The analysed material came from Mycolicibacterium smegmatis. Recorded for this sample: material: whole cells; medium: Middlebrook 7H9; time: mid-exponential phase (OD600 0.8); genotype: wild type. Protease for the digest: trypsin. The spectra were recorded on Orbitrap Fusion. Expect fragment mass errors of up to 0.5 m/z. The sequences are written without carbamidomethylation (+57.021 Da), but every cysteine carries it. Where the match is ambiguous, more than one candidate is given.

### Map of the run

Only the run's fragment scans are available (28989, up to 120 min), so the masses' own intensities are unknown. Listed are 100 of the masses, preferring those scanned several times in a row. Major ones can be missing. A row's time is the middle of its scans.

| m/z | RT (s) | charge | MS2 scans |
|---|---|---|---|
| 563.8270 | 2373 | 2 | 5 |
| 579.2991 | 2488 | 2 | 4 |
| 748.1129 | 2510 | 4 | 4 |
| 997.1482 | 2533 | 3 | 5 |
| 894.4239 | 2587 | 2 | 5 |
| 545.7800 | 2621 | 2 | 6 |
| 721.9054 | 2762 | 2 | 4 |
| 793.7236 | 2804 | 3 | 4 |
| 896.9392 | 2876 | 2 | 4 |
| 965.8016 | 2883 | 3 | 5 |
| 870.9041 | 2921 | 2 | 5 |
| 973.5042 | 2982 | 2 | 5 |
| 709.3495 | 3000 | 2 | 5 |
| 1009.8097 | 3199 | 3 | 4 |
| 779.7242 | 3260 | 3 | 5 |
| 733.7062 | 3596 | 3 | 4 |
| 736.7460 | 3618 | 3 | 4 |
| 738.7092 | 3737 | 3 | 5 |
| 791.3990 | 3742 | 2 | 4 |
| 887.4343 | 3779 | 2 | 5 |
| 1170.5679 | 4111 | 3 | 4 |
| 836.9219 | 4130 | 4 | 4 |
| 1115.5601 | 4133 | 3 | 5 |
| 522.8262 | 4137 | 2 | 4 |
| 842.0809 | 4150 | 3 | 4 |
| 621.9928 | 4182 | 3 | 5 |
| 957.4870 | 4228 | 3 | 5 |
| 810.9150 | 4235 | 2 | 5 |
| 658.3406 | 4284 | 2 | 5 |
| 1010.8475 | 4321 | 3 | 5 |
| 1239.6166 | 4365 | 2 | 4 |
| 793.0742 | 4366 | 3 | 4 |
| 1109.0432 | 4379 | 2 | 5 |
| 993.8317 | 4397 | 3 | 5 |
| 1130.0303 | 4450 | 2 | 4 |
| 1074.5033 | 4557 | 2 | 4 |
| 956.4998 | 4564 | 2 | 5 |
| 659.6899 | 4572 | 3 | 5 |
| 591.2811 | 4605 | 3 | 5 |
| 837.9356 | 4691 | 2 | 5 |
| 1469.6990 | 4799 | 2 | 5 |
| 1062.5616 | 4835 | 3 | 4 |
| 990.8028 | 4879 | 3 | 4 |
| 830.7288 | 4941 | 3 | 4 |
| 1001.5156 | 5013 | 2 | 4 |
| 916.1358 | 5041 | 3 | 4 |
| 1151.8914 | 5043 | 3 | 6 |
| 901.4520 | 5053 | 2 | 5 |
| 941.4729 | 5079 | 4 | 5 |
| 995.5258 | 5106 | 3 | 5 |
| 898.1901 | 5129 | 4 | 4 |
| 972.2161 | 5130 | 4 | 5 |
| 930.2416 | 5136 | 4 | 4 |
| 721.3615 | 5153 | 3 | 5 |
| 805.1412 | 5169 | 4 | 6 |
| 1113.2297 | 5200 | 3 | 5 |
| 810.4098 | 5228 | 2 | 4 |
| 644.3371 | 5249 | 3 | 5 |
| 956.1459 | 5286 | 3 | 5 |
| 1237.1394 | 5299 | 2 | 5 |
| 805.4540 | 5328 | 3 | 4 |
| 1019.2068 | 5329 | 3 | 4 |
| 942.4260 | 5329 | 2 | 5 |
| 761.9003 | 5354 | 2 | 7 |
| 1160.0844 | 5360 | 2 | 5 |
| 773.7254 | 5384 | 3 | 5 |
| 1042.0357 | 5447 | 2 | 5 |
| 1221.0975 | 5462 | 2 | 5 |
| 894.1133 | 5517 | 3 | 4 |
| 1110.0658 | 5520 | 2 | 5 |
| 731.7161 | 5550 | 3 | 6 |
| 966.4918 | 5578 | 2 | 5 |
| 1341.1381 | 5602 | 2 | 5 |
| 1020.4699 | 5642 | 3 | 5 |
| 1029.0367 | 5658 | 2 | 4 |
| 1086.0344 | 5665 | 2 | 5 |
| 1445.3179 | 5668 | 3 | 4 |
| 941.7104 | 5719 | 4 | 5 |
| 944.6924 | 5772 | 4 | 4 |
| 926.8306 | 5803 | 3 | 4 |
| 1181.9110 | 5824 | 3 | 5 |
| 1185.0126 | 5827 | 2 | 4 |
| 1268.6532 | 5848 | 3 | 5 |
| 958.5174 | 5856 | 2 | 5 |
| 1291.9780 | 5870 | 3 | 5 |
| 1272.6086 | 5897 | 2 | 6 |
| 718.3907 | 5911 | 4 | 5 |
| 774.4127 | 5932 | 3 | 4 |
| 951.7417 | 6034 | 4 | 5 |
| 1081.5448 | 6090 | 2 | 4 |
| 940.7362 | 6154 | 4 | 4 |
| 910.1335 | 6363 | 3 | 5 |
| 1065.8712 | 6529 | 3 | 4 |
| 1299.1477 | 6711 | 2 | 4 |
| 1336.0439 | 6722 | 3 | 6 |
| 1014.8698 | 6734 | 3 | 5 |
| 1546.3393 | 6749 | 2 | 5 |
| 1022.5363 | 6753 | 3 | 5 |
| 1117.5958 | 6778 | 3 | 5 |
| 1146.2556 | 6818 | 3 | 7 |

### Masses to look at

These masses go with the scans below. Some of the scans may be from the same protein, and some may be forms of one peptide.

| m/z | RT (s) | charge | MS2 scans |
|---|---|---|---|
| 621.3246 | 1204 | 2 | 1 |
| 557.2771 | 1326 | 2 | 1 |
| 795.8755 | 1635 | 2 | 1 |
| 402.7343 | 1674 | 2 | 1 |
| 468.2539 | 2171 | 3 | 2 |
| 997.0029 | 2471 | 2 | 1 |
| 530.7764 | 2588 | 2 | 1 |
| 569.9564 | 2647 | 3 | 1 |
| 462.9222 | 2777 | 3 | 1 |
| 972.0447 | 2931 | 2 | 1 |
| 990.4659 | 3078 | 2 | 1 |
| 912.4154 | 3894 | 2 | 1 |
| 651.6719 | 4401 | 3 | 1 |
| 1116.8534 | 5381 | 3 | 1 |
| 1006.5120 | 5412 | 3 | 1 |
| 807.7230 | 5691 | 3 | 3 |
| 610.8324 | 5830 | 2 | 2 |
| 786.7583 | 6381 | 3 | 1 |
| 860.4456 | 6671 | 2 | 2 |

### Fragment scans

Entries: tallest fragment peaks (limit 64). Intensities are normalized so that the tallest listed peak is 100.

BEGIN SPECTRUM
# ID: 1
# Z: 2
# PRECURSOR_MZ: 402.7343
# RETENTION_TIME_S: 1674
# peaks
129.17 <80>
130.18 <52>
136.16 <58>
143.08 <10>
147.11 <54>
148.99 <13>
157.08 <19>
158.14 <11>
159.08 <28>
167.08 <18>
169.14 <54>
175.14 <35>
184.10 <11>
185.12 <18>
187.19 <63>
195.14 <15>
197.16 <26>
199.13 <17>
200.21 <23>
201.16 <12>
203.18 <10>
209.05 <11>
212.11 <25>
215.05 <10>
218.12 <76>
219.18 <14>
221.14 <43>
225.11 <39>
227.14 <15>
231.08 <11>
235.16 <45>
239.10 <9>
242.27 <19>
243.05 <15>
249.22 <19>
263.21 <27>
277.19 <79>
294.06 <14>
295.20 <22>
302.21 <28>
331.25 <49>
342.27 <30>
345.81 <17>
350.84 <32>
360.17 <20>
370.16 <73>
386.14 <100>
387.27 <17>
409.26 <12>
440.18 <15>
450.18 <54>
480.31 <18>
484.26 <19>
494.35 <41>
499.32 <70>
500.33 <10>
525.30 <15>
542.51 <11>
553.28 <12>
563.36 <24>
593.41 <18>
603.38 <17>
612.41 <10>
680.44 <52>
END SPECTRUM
Ions assigned: 147.11 (y1) | 218.12 (y2) | 331.25 (y3) | 494.35 (y4) | 593.41 (y5) | 212.11 (b2) | 129.17 (y1-H2O) | 200.21 (y2-H2O) | 195.14 (b2-NH3) | 294.06 (b3-NH3) | 184.10 (a2) | 136.16 (Imm-Y)
Candidate sequences: {"NPVYLAK": "98%"}

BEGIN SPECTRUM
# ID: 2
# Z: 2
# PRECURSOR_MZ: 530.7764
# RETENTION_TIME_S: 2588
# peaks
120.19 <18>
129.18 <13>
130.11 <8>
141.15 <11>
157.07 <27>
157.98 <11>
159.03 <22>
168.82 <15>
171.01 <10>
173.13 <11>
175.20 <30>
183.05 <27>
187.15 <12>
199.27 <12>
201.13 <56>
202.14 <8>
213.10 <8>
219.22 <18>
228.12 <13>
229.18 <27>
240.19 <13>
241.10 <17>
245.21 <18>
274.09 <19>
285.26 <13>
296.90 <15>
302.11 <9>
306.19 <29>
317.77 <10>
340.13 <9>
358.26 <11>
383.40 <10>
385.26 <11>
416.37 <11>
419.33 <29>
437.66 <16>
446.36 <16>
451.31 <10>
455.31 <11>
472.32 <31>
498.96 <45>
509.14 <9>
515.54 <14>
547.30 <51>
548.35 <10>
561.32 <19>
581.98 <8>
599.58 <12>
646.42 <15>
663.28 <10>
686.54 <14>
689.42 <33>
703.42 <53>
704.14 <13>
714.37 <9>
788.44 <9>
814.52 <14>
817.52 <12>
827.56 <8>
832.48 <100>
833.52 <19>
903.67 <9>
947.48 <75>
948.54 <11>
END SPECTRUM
Ions assigned: 175.20 (y1) | 306.19 (y2) | 419.33 (y3) | 547.30 (y4) | 646.42 (y5) | 703.42 (y6) | 832.48 (y7) | 947.48 (y8) | 229.18 (b2) | 358.26 (b3) | 340.13 (b3-H2O) | 201.13 (a2) | 548.35 (y4 isotope) | 833.52 (y7 isotope) | 948.54 (y8 isotope)
Candidate sequences: {"LDEGVQIMR": "99%"}

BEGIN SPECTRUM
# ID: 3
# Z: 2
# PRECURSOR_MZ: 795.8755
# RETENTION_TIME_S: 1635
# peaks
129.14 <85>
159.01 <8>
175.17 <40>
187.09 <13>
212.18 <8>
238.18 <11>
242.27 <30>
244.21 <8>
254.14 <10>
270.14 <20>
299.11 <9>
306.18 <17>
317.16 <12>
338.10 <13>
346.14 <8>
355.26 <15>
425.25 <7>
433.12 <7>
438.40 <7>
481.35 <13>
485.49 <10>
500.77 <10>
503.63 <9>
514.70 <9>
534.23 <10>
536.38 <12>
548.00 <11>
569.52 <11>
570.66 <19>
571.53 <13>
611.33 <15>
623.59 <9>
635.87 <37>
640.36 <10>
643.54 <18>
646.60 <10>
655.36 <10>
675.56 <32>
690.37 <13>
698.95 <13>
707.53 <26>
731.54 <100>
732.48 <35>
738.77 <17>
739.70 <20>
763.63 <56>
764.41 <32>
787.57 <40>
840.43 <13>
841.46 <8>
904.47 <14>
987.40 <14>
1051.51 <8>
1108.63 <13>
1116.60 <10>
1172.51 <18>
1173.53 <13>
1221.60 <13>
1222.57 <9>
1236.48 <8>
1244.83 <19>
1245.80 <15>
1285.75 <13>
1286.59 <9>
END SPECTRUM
Ions assigned: 175.17 (y1) | 425.25 (y3) | 904.47 (y7) | 1051.51 (y8) | 1236.48 (y10) | 675.56 (y11^2) | 739.70 (y12^2) | 242.27 (b2) | 355.26 (b3)
Candidate sequences: {"IKLGQM(ox)CTAM(ox)SYR": "99%"}

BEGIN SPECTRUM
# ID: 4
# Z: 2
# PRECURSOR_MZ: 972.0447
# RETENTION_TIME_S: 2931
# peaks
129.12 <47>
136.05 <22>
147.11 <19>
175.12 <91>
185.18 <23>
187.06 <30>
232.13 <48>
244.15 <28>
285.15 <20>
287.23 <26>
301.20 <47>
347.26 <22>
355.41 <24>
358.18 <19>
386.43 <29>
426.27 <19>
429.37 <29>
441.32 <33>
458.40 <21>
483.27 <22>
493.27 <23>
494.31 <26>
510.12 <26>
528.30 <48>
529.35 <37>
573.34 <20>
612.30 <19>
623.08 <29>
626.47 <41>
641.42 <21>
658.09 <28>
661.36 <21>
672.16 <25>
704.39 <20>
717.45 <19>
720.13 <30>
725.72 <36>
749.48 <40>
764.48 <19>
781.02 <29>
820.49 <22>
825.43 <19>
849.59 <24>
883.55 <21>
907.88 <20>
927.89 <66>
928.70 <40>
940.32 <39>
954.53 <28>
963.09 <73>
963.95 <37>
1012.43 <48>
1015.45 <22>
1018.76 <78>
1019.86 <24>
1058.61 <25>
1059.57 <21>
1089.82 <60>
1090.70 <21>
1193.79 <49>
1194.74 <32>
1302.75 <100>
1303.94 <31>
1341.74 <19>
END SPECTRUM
Ions assigned: 175.12 (y1) | 626.47 (y5) | 820.49 (y7) | 1018.76 (y9) | 1089.82 (y10) | 1302.75 (y13) | 244.15 (b3) | 301.20 (b4) | 429.37 (b5) | 528.30 (b6) | 641.42 (b7) | 963.09 (p-H2O^2) | 1019.86 (y9 isotope) | 1090.70 (y10 isotope) | 1303.94 (y13 isotope)
Candidate sequences: {"AATGQVIGGVAPTGHPQLLR": "99%"}

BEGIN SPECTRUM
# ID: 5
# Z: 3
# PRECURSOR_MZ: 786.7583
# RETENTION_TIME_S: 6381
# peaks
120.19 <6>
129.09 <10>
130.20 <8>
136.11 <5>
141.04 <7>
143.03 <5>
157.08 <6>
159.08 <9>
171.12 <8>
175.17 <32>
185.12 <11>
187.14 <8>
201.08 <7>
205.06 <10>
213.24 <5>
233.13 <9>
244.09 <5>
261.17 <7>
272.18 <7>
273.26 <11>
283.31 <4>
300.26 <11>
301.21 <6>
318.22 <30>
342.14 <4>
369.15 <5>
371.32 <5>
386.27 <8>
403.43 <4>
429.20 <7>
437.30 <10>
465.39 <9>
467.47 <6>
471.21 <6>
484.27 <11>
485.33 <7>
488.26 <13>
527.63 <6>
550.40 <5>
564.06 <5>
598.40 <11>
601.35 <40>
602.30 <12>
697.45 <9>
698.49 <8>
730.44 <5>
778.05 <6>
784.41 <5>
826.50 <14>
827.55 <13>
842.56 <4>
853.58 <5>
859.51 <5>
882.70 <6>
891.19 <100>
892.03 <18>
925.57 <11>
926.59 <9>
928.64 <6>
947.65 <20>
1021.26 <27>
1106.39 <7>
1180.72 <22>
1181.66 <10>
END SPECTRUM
Ions assigned: 175.17 (y1) | 488.26 (y4) | 601.35 (y5) | 928.64 (y8) | 891.19 (y15^2) | 947.65 (y16^2) | 1021.26 (y17^2) | 1106.39 (y19^2) | 205.06 (b2) | 318.22 (b3) | 233.13 (b4^2) | 157.08 (y1-H2O) | 272.18 (y2-H2O) | 471.21 (y4-NH3) | 187.14 (b2-H2O) | 300.26 (b3-H2O) | 437.30 (a4) | 550.40 (a5) | 159.08 (Imm-W) | 602.30 (y5 isotope)
Candidate sequences: {"FGLFIPQGWRLDLVDIPTDR": "99%"}

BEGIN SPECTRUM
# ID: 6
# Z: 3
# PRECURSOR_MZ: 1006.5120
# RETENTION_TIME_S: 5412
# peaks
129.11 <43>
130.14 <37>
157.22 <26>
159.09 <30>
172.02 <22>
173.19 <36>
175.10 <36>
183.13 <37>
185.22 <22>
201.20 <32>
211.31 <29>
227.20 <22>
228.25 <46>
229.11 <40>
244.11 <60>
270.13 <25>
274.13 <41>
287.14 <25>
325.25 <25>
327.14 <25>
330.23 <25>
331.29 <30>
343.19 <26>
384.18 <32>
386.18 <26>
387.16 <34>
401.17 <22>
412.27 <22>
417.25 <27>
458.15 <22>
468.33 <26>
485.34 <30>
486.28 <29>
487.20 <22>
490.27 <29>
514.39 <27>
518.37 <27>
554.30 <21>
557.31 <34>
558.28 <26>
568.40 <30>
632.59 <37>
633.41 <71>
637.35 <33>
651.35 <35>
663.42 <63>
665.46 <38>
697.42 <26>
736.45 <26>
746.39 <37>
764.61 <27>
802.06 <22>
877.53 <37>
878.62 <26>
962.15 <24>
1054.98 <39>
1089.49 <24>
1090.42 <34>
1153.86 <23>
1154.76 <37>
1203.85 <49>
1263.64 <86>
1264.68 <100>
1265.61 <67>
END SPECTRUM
Ions assigned: 175.10 (y1) | 274.13 (y2) | 663.42 (y5) | 877.53 (y7) | 1263.64 (y11) | 632.59 (y11^2) | 1089.49 (y19^2) | 1153.86 (y20^2) | 228.25 (b2) | 514.39 (b5) | 157.22 (y1-H2O) | 386.18 (y3-NH3) | 325.25 (b3-NH3) | 159.09 (Imm-W) | 878.62 (y7 isotope)
Candidate sequences: {"LNNGDVVQAWTVTDLKPSSDTIPYEVR": "90%"}

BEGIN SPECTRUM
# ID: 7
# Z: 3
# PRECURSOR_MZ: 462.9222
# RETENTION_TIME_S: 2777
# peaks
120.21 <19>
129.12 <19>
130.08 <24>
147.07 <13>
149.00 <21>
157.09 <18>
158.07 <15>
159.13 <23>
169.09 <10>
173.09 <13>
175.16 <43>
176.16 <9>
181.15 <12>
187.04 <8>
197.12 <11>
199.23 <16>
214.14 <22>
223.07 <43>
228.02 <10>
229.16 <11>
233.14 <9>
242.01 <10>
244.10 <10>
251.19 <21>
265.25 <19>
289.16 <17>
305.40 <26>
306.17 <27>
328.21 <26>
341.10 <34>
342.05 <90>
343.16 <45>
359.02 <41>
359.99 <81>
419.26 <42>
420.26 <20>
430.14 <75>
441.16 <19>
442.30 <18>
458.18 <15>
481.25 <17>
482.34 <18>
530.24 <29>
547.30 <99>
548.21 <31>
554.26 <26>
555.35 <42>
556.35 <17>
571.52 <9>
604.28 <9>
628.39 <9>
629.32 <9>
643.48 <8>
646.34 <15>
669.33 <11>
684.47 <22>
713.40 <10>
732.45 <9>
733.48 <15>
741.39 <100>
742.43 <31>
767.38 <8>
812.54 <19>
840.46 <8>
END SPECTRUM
Against scan 2, the neutral mass is about 326.21 Da heavier. Recurring here: that scan's y1, y2, y3, y4 and y5. Moved by the same mass: that scan's b2 to 555.35 (b5 here), b3 to 684.47 (b6 here).
Ions assigned: 175.16 (y1) | 306.17 (y2) | 419.26 (y3) | 547.30 (y4) | 646.34 (y5) | 555.35 (b5) | 684.47 (b6) | 741.39 (b7) | 840.46 (b8) | 157.09 (y1-H2O) | 289.16 (y2-NH3) | 530.24 (y4-NH3) | 628.39 (y5-H2O or y11-H2O^2) | 548.21 (y4 isotope) | 556.35 (b5 isotope) | 742.43 (b7 isotope)
Candidate sequences: {"LGRLDEGVQIMR": "99%"}

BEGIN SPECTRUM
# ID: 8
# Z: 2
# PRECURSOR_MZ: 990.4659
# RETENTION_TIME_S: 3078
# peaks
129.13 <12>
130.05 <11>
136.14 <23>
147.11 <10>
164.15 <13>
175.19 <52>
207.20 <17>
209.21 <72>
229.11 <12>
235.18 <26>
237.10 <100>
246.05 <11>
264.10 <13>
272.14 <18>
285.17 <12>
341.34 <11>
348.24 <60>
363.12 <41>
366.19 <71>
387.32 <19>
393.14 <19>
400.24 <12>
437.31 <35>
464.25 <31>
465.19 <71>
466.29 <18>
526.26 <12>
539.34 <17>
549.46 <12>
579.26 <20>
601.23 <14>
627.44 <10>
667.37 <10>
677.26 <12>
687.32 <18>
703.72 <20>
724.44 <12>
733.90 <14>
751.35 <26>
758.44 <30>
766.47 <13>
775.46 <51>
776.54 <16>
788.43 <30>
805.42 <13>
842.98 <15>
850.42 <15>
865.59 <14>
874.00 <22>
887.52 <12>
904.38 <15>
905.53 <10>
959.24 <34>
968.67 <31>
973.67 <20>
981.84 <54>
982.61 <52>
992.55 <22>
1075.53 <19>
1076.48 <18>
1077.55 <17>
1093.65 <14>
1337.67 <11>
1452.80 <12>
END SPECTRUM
Ions assigned: 175.19 (y1) | 549.46 (y4) | 775.46 (y6) | 904.38 (y7) | 235.18 (b2) | 363.12 (b3) | 526.26 (b4) | 627.44 (b5) | 758.44 (y6-NH3) | 887.52 (y7-NH3) | 1075.53 (y9-NH3) | 724.44 (b6-NH3) | 207.20 (a2) | 981.84 (p-H2O^2) | 776.54 (y6 isotope) | 905.53 (y7 isotope)
Candidate sequences: {"YAQYTNFTSEPEAFRR": "99%"}

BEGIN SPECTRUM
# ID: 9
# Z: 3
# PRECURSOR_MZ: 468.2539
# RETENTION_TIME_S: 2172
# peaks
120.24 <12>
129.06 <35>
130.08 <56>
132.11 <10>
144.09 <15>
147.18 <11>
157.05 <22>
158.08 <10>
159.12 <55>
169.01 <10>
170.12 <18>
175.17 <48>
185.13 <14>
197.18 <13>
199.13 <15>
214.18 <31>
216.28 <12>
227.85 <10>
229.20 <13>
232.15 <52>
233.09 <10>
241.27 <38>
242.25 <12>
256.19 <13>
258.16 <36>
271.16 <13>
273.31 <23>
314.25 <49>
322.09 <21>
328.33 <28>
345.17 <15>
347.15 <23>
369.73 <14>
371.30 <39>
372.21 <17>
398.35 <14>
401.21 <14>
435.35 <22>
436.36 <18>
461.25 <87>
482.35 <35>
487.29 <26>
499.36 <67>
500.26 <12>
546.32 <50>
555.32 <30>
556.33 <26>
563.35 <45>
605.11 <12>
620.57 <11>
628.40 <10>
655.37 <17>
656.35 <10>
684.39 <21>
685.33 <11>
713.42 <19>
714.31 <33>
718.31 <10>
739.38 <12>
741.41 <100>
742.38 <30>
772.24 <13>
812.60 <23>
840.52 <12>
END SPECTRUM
Compared with scan 7, the neutral mass is about 16.00 Da heavier. Shared peaks include that scan's b5, b6, b7, b8 and y1. Moved by the same mass: that scan's y2 to 322.09, y3 to 435.35, y4 to 563.35.
Ions assigned: 175.17 (y1) | 322.09 (y2) | 435.35 (y3) | 563.35 (y4) | 482.35 (y8^2) | 555.32 (b5) | 684.39 (b6) | 741.41 (b7) | 371.30 (b7^2) | 840.52 (b8) | 685.33 (b6 isotope) | 742.38 (b7 isotope)
Candidate sequences: {"LGRLDEGVQIM(ox)R": "99%"}

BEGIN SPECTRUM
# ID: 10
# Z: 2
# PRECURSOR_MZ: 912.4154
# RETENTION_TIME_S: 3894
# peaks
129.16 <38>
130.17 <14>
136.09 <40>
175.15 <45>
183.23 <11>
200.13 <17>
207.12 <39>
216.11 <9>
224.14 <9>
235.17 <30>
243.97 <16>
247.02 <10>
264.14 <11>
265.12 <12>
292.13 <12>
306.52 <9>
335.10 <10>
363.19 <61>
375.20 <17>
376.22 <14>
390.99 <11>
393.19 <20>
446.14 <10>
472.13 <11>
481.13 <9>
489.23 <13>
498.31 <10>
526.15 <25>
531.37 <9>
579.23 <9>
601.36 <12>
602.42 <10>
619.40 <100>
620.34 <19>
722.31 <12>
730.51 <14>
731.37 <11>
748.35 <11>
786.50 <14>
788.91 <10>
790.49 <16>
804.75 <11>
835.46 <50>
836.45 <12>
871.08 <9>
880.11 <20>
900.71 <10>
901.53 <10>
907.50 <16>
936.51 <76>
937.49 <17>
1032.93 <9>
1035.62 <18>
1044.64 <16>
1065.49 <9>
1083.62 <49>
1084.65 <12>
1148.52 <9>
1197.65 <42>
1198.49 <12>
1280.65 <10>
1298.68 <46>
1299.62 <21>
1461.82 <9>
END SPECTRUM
Against scan 8, the neutral mass is about 156.10 Da lighter. Recurring here: scan 8's b2, b3, b4 and y1. Moved by the same mass: scan 8's y4 to 393.19 (y3 here), y6 to 619.40 (y5 here), y7 to 748.35 (y6 here).
Ions assigned: 175.15 (y1) | 393.19 (y3) | 619.40 (y5) | 748.35 (y6) | 835.46 (y7) | 936.51 (y8) | 1083.62 (y9) | 1197.65 (y10) | 1298.68 (y11) | 1461.82 (y12) | 235.17 (b2) | 363.19 (b3) | 526.15 (b4) | 375.20 (y3-H2O) | 601.36 (y5-H2O) | 1280.65 (y11-H2O) | 207.12 (a2) | 498.31 (a4) | 620.34 (y5 isotope) | 836.45 (y7 isotope) | 937.49 (y8 isotope) | 1084.65 (y9 isotope) | 1198.49 (y10 isotope) | 1299.62 (y11 isotope)
Candidate sequences: {"YAQYTNFTSEPEAFR": "99%"}

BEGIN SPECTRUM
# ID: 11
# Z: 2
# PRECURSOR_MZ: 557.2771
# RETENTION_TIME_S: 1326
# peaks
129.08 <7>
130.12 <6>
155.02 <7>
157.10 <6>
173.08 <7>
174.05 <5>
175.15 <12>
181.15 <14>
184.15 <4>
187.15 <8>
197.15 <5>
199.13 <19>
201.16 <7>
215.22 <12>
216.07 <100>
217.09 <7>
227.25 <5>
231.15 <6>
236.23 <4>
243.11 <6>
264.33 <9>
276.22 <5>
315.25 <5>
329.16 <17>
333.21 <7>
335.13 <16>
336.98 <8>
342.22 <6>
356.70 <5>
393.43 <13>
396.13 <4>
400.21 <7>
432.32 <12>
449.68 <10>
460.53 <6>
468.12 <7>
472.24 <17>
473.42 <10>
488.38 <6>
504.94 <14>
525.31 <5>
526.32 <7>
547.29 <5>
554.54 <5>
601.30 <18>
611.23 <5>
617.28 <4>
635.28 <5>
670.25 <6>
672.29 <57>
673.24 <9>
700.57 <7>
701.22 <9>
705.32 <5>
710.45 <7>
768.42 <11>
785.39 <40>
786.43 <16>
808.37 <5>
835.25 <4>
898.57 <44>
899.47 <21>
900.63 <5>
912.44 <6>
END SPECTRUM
Ions assigned: 175.15 (y1) | 335.13 (y2) | 472.24 (y3) | 601.30 (y4) | 672.29 (y5) | 785.39 (y6) | 393.43 (y6^2) | 898.57 (y7) | 449.68 (y7^2) | 216.07 (b2) | 329.16 (b3) | 157.10 (y1-H2O) | 768.42 (y6-NH3) | 504.94 (y8-H2O^2) | 199.13 (b2-NH3) | 673.24 (y5 isotope) | 786.43 (y6 isotope) | 899.47 (y7 isotope)
Candidate sequences: {"SQILAEHCR": "99%"}

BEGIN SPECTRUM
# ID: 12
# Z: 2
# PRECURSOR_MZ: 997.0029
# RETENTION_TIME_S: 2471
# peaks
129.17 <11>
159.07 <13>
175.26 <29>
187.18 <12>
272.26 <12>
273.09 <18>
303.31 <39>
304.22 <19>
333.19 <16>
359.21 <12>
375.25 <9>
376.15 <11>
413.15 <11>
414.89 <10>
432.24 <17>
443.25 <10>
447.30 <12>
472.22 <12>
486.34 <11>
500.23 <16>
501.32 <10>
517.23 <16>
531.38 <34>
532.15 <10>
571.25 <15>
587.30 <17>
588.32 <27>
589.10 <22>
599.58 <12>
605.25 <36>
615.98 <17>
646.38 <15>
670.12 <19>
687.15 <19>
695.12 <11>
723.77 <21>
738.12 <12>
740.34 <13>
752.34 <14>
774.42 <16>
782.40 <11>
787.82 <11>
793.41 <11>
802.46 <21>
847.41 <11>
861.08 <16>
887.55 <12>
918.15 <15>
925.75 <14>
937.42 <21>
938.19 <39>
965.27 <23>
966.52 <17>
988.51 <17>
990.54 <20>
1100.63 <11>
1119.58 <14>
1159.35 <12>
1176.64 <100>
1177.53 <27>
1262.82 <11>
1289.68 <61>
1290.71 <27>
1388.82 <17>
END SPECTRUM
Ions assigned: 175.26 (y1) | 304.22 (y2) | 432.24 (y3) | 531.38 (y4) | 646.38 (y5) | 774.42 (y6) | 990.54 (y8) | 1119.58 (y9) | 1176.64 (y10) | 1289.68 (y11) | 1388.82 (y12) | 695.12 (y12^2) | 861.08 (y15^2) | 918.15 (y16^2) | 159.07 (b2) | 273.09 (b3) | 605.25 (b6) | 517.23 (b5-NH3) | 587.30 (b6-H2O) | 588.32 (b6-NH3) | 1177.53 (y10 isotope) | 1290.71 (y11 isotope)
Candidate sequences: {"SANFNAVIGESEKDVKER": "99%"}

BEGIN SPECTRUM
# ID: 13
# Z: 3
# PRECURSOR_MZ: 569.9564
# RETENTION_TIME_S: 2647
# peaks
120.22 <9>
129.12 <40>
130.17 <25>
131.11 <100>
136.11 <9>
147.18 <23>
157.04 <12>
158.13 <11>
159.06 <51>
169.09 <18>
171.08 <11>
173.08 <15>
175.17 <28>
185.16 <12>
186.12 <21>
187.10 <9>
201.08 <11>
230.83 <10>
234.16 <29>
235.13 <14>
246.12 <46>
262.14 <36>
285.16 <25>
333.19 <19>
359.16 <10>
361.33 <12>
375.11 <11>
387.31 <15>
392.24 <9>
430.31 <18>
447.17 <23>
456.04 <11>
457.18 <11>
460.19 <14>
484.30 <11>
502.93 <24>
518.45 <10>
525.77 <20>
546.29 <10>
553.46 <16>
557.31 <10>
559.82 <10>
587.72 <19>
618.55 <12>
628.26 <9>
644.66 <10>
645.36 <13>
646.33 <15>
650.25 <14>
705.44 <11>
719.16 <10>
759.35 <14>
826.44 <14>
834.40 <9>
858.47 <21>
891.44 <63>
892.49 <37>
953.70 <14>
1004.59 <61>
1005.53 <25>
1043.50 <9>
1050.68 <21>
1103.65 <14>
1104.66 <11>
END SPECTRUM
Against scan 12, this peptide measures about 285.14 Da lighter. Recurring here: scan 12's b2. Shifted by that mass: that scan's y3 to 147.18 (y1 here), y4 to 246.12 (y2 here), y5 to 361.33 (y3 here), y8 to 705.44 (y6 here), y9 to 834.40 (y7 here).
Ions assigned: 147.18 (y1) | 246.12 (y2) | 361.33 (y3) | 705.44 (y6) | 834.40 (y7) | 891.44 (y8) | 1004.59 (y9) | 502.93 (y9^2) | 1103.65 (y10) | 587.72 (y11^2) | 159.06 (b2) | 129.12 (y1-H2O) | 131.11 (a2) | 392.24 (a4 or y11^3) | 120.22 (Imm-F) | 892.49 (y8 isotope) | 1005.53 (y9 isotope) | 1104.66 (y10 isotope)
Candidate sequences: {"SANFNAVIGESEKDVK": "99%"}

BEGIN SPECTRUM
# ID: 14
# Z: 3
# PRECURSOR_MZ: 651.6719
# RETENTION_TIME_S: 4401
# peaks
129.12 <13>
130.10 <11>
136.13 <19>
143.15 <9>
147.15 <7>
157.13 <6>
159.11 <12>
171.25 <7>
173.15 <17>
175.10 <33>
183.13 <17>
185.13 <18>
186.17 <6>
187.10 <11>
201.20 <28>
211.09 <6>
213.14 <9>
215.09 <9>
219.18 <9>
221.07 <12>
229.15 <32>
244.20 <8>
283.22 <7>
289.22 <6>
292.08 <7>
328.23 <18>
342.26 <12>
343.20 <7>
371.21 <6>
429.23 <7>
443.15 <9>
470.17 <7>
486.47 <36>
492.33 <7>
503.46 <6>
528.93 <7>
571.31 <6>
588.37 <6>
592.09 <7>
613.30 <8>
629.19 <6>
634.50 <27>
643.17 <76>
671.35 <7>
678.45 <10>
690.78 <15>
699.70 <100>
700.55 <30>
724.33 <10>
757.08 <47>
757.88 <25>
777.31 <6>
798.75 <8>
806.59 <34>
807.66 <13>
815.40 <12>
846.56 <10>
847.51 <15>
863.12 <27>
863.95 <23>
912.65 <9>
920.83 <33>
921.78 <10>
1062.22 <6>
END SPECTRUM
Ions assigned: 175.10 (y1) | 492.33 (y4) | 678.45 (y5) | 815.40 (y6) | 486.47 (y7^2) | 643.17 (y10^2) | 429.23 (y10^3) | 699.70 (y11^2) | 757.08 (y12^2) | 806.59 (y13^2) | 863.12 (y14^2) | 920.83 (y15^2) | 229.15 (b2) | 342.26 (b3) | 157.13 (y1-H2O) | 289.22 (y2-NH3) | 211.09 (b2-H2O) | 201.20 (a2) | 159.11 (Imm-W)
Candidate sequences: {"LDLVDIPTDRHWSVMR": "99%"}

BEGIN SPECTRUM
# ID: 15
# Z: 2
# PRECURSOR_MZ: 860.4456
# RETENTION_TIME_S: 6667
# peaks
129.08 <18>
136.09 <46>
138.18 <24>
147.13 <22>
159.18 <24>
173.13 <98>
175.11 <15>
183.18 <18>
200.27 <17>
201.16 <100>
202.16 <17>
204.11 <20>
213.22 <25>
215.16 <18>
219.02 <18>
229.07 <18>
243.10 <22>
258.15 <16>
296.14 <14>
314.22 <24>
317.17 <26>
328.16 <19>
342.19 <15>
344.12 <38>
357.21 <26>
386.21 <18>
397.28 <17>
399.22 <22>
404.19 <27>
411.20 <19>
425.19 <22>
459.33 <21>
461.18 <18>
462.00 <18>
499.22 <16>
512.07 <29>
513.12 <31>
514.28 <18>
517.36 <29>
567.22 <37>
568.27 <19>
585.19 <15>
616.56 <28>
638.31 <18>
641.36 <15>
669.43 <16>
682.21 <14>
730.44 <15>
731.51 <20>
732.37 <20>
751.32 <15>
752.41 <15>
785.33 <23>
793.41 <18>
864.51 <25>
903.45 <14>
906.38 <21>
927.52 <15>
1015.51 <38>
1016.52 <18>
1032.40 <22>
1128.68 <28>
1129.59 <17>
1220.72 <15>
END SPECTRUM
Ions assigned: 147.13 (y1) | 404.19 (y4) | 567.22 (y5) | 638.31 (y6) | 785.33 (y7) | 1015.51 (y9) | 1128.68 (y10) | 201.16 (b2) | 314.22 (b3) | 129.08 (y1-H2O) | 386.21 (y4-H2O) | 183.18 (b2-H2O) | 296.14 (b3-H2O) | 411.20 (b4-H2O) | 173.13 (a2) | 136.09 (Imm-Y) | 1016.52 (y9 isotope) | 1129.59 (y10 isotope)
Candidate sequences: {"SLIDYLTEFAYASVK": "99%"}

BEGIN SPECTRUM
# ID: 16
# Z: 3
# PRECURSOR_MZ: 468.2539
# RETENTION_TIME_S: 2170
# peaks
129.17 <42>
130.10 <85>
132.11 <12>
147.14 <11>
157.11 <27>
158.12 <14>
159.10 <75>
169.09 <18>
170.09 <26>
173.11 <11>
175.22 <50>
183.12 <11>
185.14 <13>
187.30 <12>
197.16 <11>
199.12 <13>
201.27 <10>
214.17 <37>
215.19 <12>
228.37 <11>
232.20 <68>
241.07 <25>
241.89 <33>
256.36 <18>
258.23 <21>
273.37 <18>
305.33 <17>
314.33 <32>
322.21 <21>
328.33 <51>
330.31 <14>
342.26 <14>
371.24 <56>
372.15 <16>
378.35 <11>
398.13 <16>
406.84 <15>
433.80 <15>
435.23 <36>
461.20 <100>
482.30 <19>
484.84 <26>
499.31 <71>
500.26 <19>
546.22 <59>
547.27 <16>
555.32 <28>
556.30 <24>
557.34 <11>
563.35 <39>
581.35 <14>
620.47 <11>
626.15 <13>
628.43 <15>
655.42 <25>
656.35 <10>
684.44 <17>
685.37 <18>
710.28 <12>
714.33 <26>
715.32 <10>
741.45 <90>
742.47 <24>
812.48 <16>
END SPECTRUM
Same precursor as scan 9 and at about the same time. Shared peaks include that scan's b6, b7, b7^2, y1, y2, y3, y4 and y8^2.
Ions assigned: 175.22 (y1) | 322.21 (y2) | 435.23 (y3) | 563.35 (y4) | 482.30 (y8^2) | 555.32 (b5) | 684.44 (b6) | 741.45 (b7) | 371.24 (b7^2) | 484.84 (b9^2) | 157.11 (y1-H2O) | 742.47 (b7 isotope)
Candidate sequences: {"LGRLDEGVQIM(ox)R": "99%"}

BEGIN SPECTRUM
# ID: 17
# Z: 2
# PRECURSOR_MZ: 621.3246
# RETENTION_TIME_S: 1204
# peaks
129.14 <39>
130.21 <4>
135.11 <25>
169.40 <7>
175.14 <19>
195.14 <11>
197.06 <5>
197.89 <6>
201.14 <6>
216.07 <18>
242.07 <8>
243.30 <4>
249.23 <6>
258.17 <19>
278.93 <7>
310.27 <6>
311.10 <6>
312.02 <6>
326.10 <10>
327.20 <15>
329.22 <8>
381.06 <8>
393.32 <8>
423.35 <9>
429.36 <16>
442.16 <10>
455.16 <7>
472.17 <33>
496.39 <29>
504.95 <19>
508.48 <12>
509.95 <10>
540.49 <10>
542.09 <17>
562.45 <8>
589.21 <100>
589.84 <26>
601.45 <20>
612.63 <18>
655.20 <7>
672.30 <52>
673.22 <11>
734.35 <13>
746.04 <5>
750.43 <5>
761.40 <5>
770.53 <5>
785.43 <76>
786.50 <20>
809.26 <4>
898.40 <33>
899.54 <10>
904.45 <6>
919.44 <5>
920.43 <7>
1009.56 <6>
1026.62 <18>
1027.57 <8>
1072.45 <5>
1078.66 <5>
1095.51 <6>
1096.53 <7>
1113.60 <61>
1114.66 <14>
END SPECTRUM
Compared with scan 11, this peptide measures about 128.10 Da heavier. Shared peaks include scan 11's y1, y3, y4, y5, y6, y6^2 and y7.
Ions assigned: 175.14 (y1) | 472.17 (y3) | 601.45 (y4) | 672.30 (y5) | 785.43 (y6) | 393.32 (y6^2) | 898.40 (y7) | 1026.62 (y8) | 1113.60 (y9) | 216.07 (b2) | 770.53 (b7) | 455.16 (y3-NH3) | 655.20 (y5-NH3) | 1009.56 (y8-NH3) | 504.95 (y8-H2O^2) | 1095.51 (y9-H2O) | 1096.53 (y9-NH3) | 326.10 (b3-H2O) | 327.20 (b3-NH3) | 429.36 (a4) | 612.63 (p-H2O^2) | 673.22 (y5 isotope) | 786.50 (y6 isotope) | 899.54 (y7 isotope) | 1027.57 (y8 isotope) | 1114.66 (y9 isotope)
Candidate sequences: {"KSQILAEHCR": "99%"}

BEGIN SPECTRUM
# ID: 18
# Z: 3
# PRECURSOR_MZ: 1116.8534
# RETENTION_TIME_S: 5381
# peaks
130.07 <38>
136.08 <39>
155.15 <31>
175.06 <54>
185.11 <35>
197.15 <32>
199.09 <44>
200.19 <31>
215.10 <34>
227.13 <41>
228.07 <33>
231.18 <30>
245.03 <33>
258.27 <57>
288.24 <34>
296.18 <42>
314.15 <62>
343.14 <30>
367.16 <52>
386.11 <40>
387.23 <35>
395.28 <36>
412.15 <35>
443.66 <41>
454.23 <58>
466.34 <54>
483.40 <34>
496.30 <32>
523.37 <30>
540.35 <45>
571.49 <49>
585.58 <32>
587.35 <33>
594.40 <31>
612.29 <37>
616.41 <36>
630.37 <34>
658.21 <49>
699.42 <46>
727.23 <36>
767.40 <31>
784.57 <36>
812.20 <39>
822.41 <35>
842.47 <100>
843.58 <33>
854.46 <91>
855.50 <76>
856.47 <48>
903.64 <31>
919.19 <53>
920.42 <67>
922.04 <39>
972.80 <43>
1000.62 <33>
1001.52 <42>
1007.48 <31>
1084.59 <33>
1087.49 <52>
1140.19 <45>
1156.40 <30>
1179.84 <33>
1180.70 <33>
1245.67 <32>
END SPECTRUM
Ions assigned: 616.41 (y5) | 842.47 (y7) | 1000.62 (y9) | 1087.49 (y10) | 1245.67 (y12) | 412.15 (b4) | 483.40 (b5) | 540.35 (b6) | 843.58 (y7 isotope)
Candidate sequences: {"QSPVAGEDAVDAMLSTM(ox)SAPESASGTPEQVIEK": "45%", "QSPVAGEDAVDAM(ox)LSTMSAPESASGTPEQVIEK": "40%"}

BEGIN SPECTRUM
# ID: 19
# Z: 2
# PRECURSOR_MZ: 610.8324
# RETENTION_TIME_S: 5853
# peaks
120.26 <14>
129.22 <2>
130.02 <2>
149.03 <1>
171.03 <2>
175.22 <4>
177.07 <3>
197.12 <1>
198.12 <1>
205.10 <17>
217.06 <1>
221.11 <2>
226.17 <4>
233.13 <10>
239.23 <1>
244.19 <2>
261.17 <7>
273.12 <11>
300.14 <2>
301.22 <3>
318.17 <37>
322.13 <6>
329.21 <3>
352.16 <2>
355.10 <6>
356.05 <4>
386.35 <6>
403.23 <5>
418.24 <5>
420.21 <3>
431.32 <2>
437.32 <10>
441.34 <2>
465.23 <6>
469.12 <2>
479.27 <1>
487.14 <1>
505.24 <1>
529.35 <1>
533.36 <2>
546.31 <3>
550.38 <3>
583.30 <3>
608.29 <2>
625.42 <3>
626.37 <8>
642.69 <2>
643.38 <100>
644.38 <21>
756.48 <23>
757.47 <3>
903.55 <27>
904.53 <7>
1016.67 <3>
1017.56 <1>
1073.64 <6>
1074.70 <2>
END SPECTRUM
Compared with scan 5, the neutral mass is about 1137.60 Da lighter. The peaks in common include scan 5's b2, b3 and y1. Shifted by that mass, divided by the ion's charge: scan 5's y15^2 to 322.13 (y5^2 here).
Ions assigned: 175.22 (y1) | 418.24 (y3) | 546.31 (y4) | 643.38 (y5) | 322.13 (y5^2) | 756.48 (y6) | 903.55 (y7) | 1016.67 (y8) | 1073.64 (y9) | 205.10 (b2) | 318.17 (b3) | 465.23 (b4) | 625.42 (y5-H2O) | 626.37 (y5-NH3) | 300.14 (b3-H2O) | 301.22 (b3-NH3) | 177.07 (a2) | 437.32 (a4) | 550.38 (a5) | 644.38 (y5 isotope) | 757.47 (y6 isotope) | 904.53 (y7 isotope) | 1017.56 (y8 isotope) | 1074.70 (y9 isotope)
Candidate sequences: {"FGLFIPQGWR": "99%"}

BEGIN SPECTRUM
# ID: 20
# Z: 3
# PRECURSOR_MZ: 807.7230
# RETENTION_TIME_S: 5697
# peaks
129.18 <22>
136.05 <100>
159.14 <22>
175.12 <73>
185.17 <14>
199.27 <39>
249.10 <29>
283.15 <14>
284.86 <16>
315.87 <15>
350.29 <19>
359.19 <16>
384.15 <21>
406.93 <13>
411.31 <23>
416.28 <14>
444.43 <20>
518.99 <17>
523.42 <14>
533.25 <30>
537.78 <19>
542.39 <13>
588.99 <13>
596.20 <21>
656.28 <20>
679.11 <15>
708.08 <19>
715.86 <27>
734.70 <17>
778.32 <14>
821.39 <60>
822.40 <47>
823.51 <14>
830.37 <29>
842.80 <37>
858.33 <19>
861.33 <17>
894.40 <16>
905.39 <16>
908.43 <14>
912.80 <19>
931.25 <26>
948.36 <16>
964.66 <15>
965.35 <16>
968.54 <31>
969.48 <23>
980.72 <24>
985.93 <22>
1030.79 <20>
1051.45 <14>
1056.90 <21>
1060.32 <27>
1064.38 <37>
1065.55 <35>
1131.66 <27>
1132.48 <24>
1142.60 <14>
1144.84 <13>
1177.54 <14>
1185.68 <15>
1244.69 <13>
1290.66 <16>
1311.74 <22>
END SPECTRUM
Ions assigned: 175.12 (y1) | 821.39 (y7) | 411.31 (y7^2) | 968.54 (y8) | 1131.66 (y9) | 1244.69 (y10) | 861.33 (y14^2) | 830.37 (b7) | 1064.38 (b9) | 1177.54 (b10) | 1290.66 (b11) | 136.05 (Imm-Y)
Candidate sequences: {"VRDLGCEYAILYFPEAAYDR": "90%"}

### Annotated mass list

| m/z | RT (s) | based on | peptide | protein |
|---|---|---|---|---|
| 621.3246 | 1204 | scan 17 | KSQILAEHCR | Luciferase-like protein (I7GFN4) |
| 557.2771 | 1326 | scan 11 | SQILAEHCR | Luciferase-like protein (I7GFN4) |
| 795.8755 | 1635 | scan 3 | IKLGQM(ox)CTAM(ox)SYR | Luciferase-like protein (I7GFN4) |
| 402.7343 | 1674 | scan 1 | NPVYLAK | Luciferase-like protein (I7GFN4) |
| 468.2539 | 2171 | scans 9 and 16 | LGRLDEGVQIM(ox)R | Luciferase-like protein (I7GFN4) |
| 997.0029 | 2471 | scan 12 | SANFNAVIGESEKDVKER | Luciferase-like protein (I7GFN4) |
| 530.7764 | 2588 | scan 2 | LDEGVQIMR | Luciferase-like protein (I7GFN4) |
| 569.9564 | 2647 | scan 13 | SANFNAVIGESEKDVK | Luciferase-like protein (I7GFN4) |
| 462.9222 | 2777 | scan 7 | LGRLDEGVQIMR | Luciferase-like protein (I7GFN4) |
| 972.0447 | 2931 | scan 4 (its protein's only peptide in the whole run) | AATGQVIGGVAPTGHPQLLR | YbaK/prolyl-tRNA synthetase associated region (I7GEL6) (rests on one peptide) |
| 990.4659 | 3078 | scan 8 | YAQYTNFTSEPEAFRR | Luciferase-like protein (I7GFN4) |
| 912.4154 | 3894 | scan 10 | YAQYTNFTSEPEAFR | Luciferase-like protein (I7GFN4) |
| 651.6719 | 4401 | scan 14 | LDLVDIPTDRHWSVMR | Luciferase-like protein (I7GFN4) |
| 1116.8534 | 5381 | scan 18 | QSPVAGEDAVDAMLSTM(ox)SAPESASGTPEQVIEK (site uncertain) | Luciferase-like protein (I7GFN4) |
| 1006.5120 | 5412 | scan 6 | LNNGDVVQAWTVTDLKPSSDTIPYEVR | MPT63-like domain-containing protein (I7G7L1) |
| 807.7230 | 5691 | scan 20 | VRDLGCEYAILYFPEAAYDR | Luciferase-like protein (I7GFN4) |
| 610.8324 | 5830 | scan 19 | FGLFIPQGWR | Luciferase-like protein (I7GFN4) |
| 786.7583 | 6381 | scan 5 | FGLFIPQGWRLDLVDIPTDR | Luciferase-like protein (I7GFN4) |
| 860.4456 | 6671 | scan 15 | SLIDYLTEFAYASVK | Transcriptional regulator, GntR family protein (A0QZC9) |

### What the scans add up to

- Scans 1, 2, 3, 5, 7, 8, 9, 10, 11, 12, 13, 14, 16, 17, 18, 19 and 20: 15 peptides of Luciferase-like protein (MSMEI_5564, I7GFN4). These scans cover residues 3-28, 77-96, 136-147, 198-223, 235-252, 260-292 and 296-315 of its 330 residues.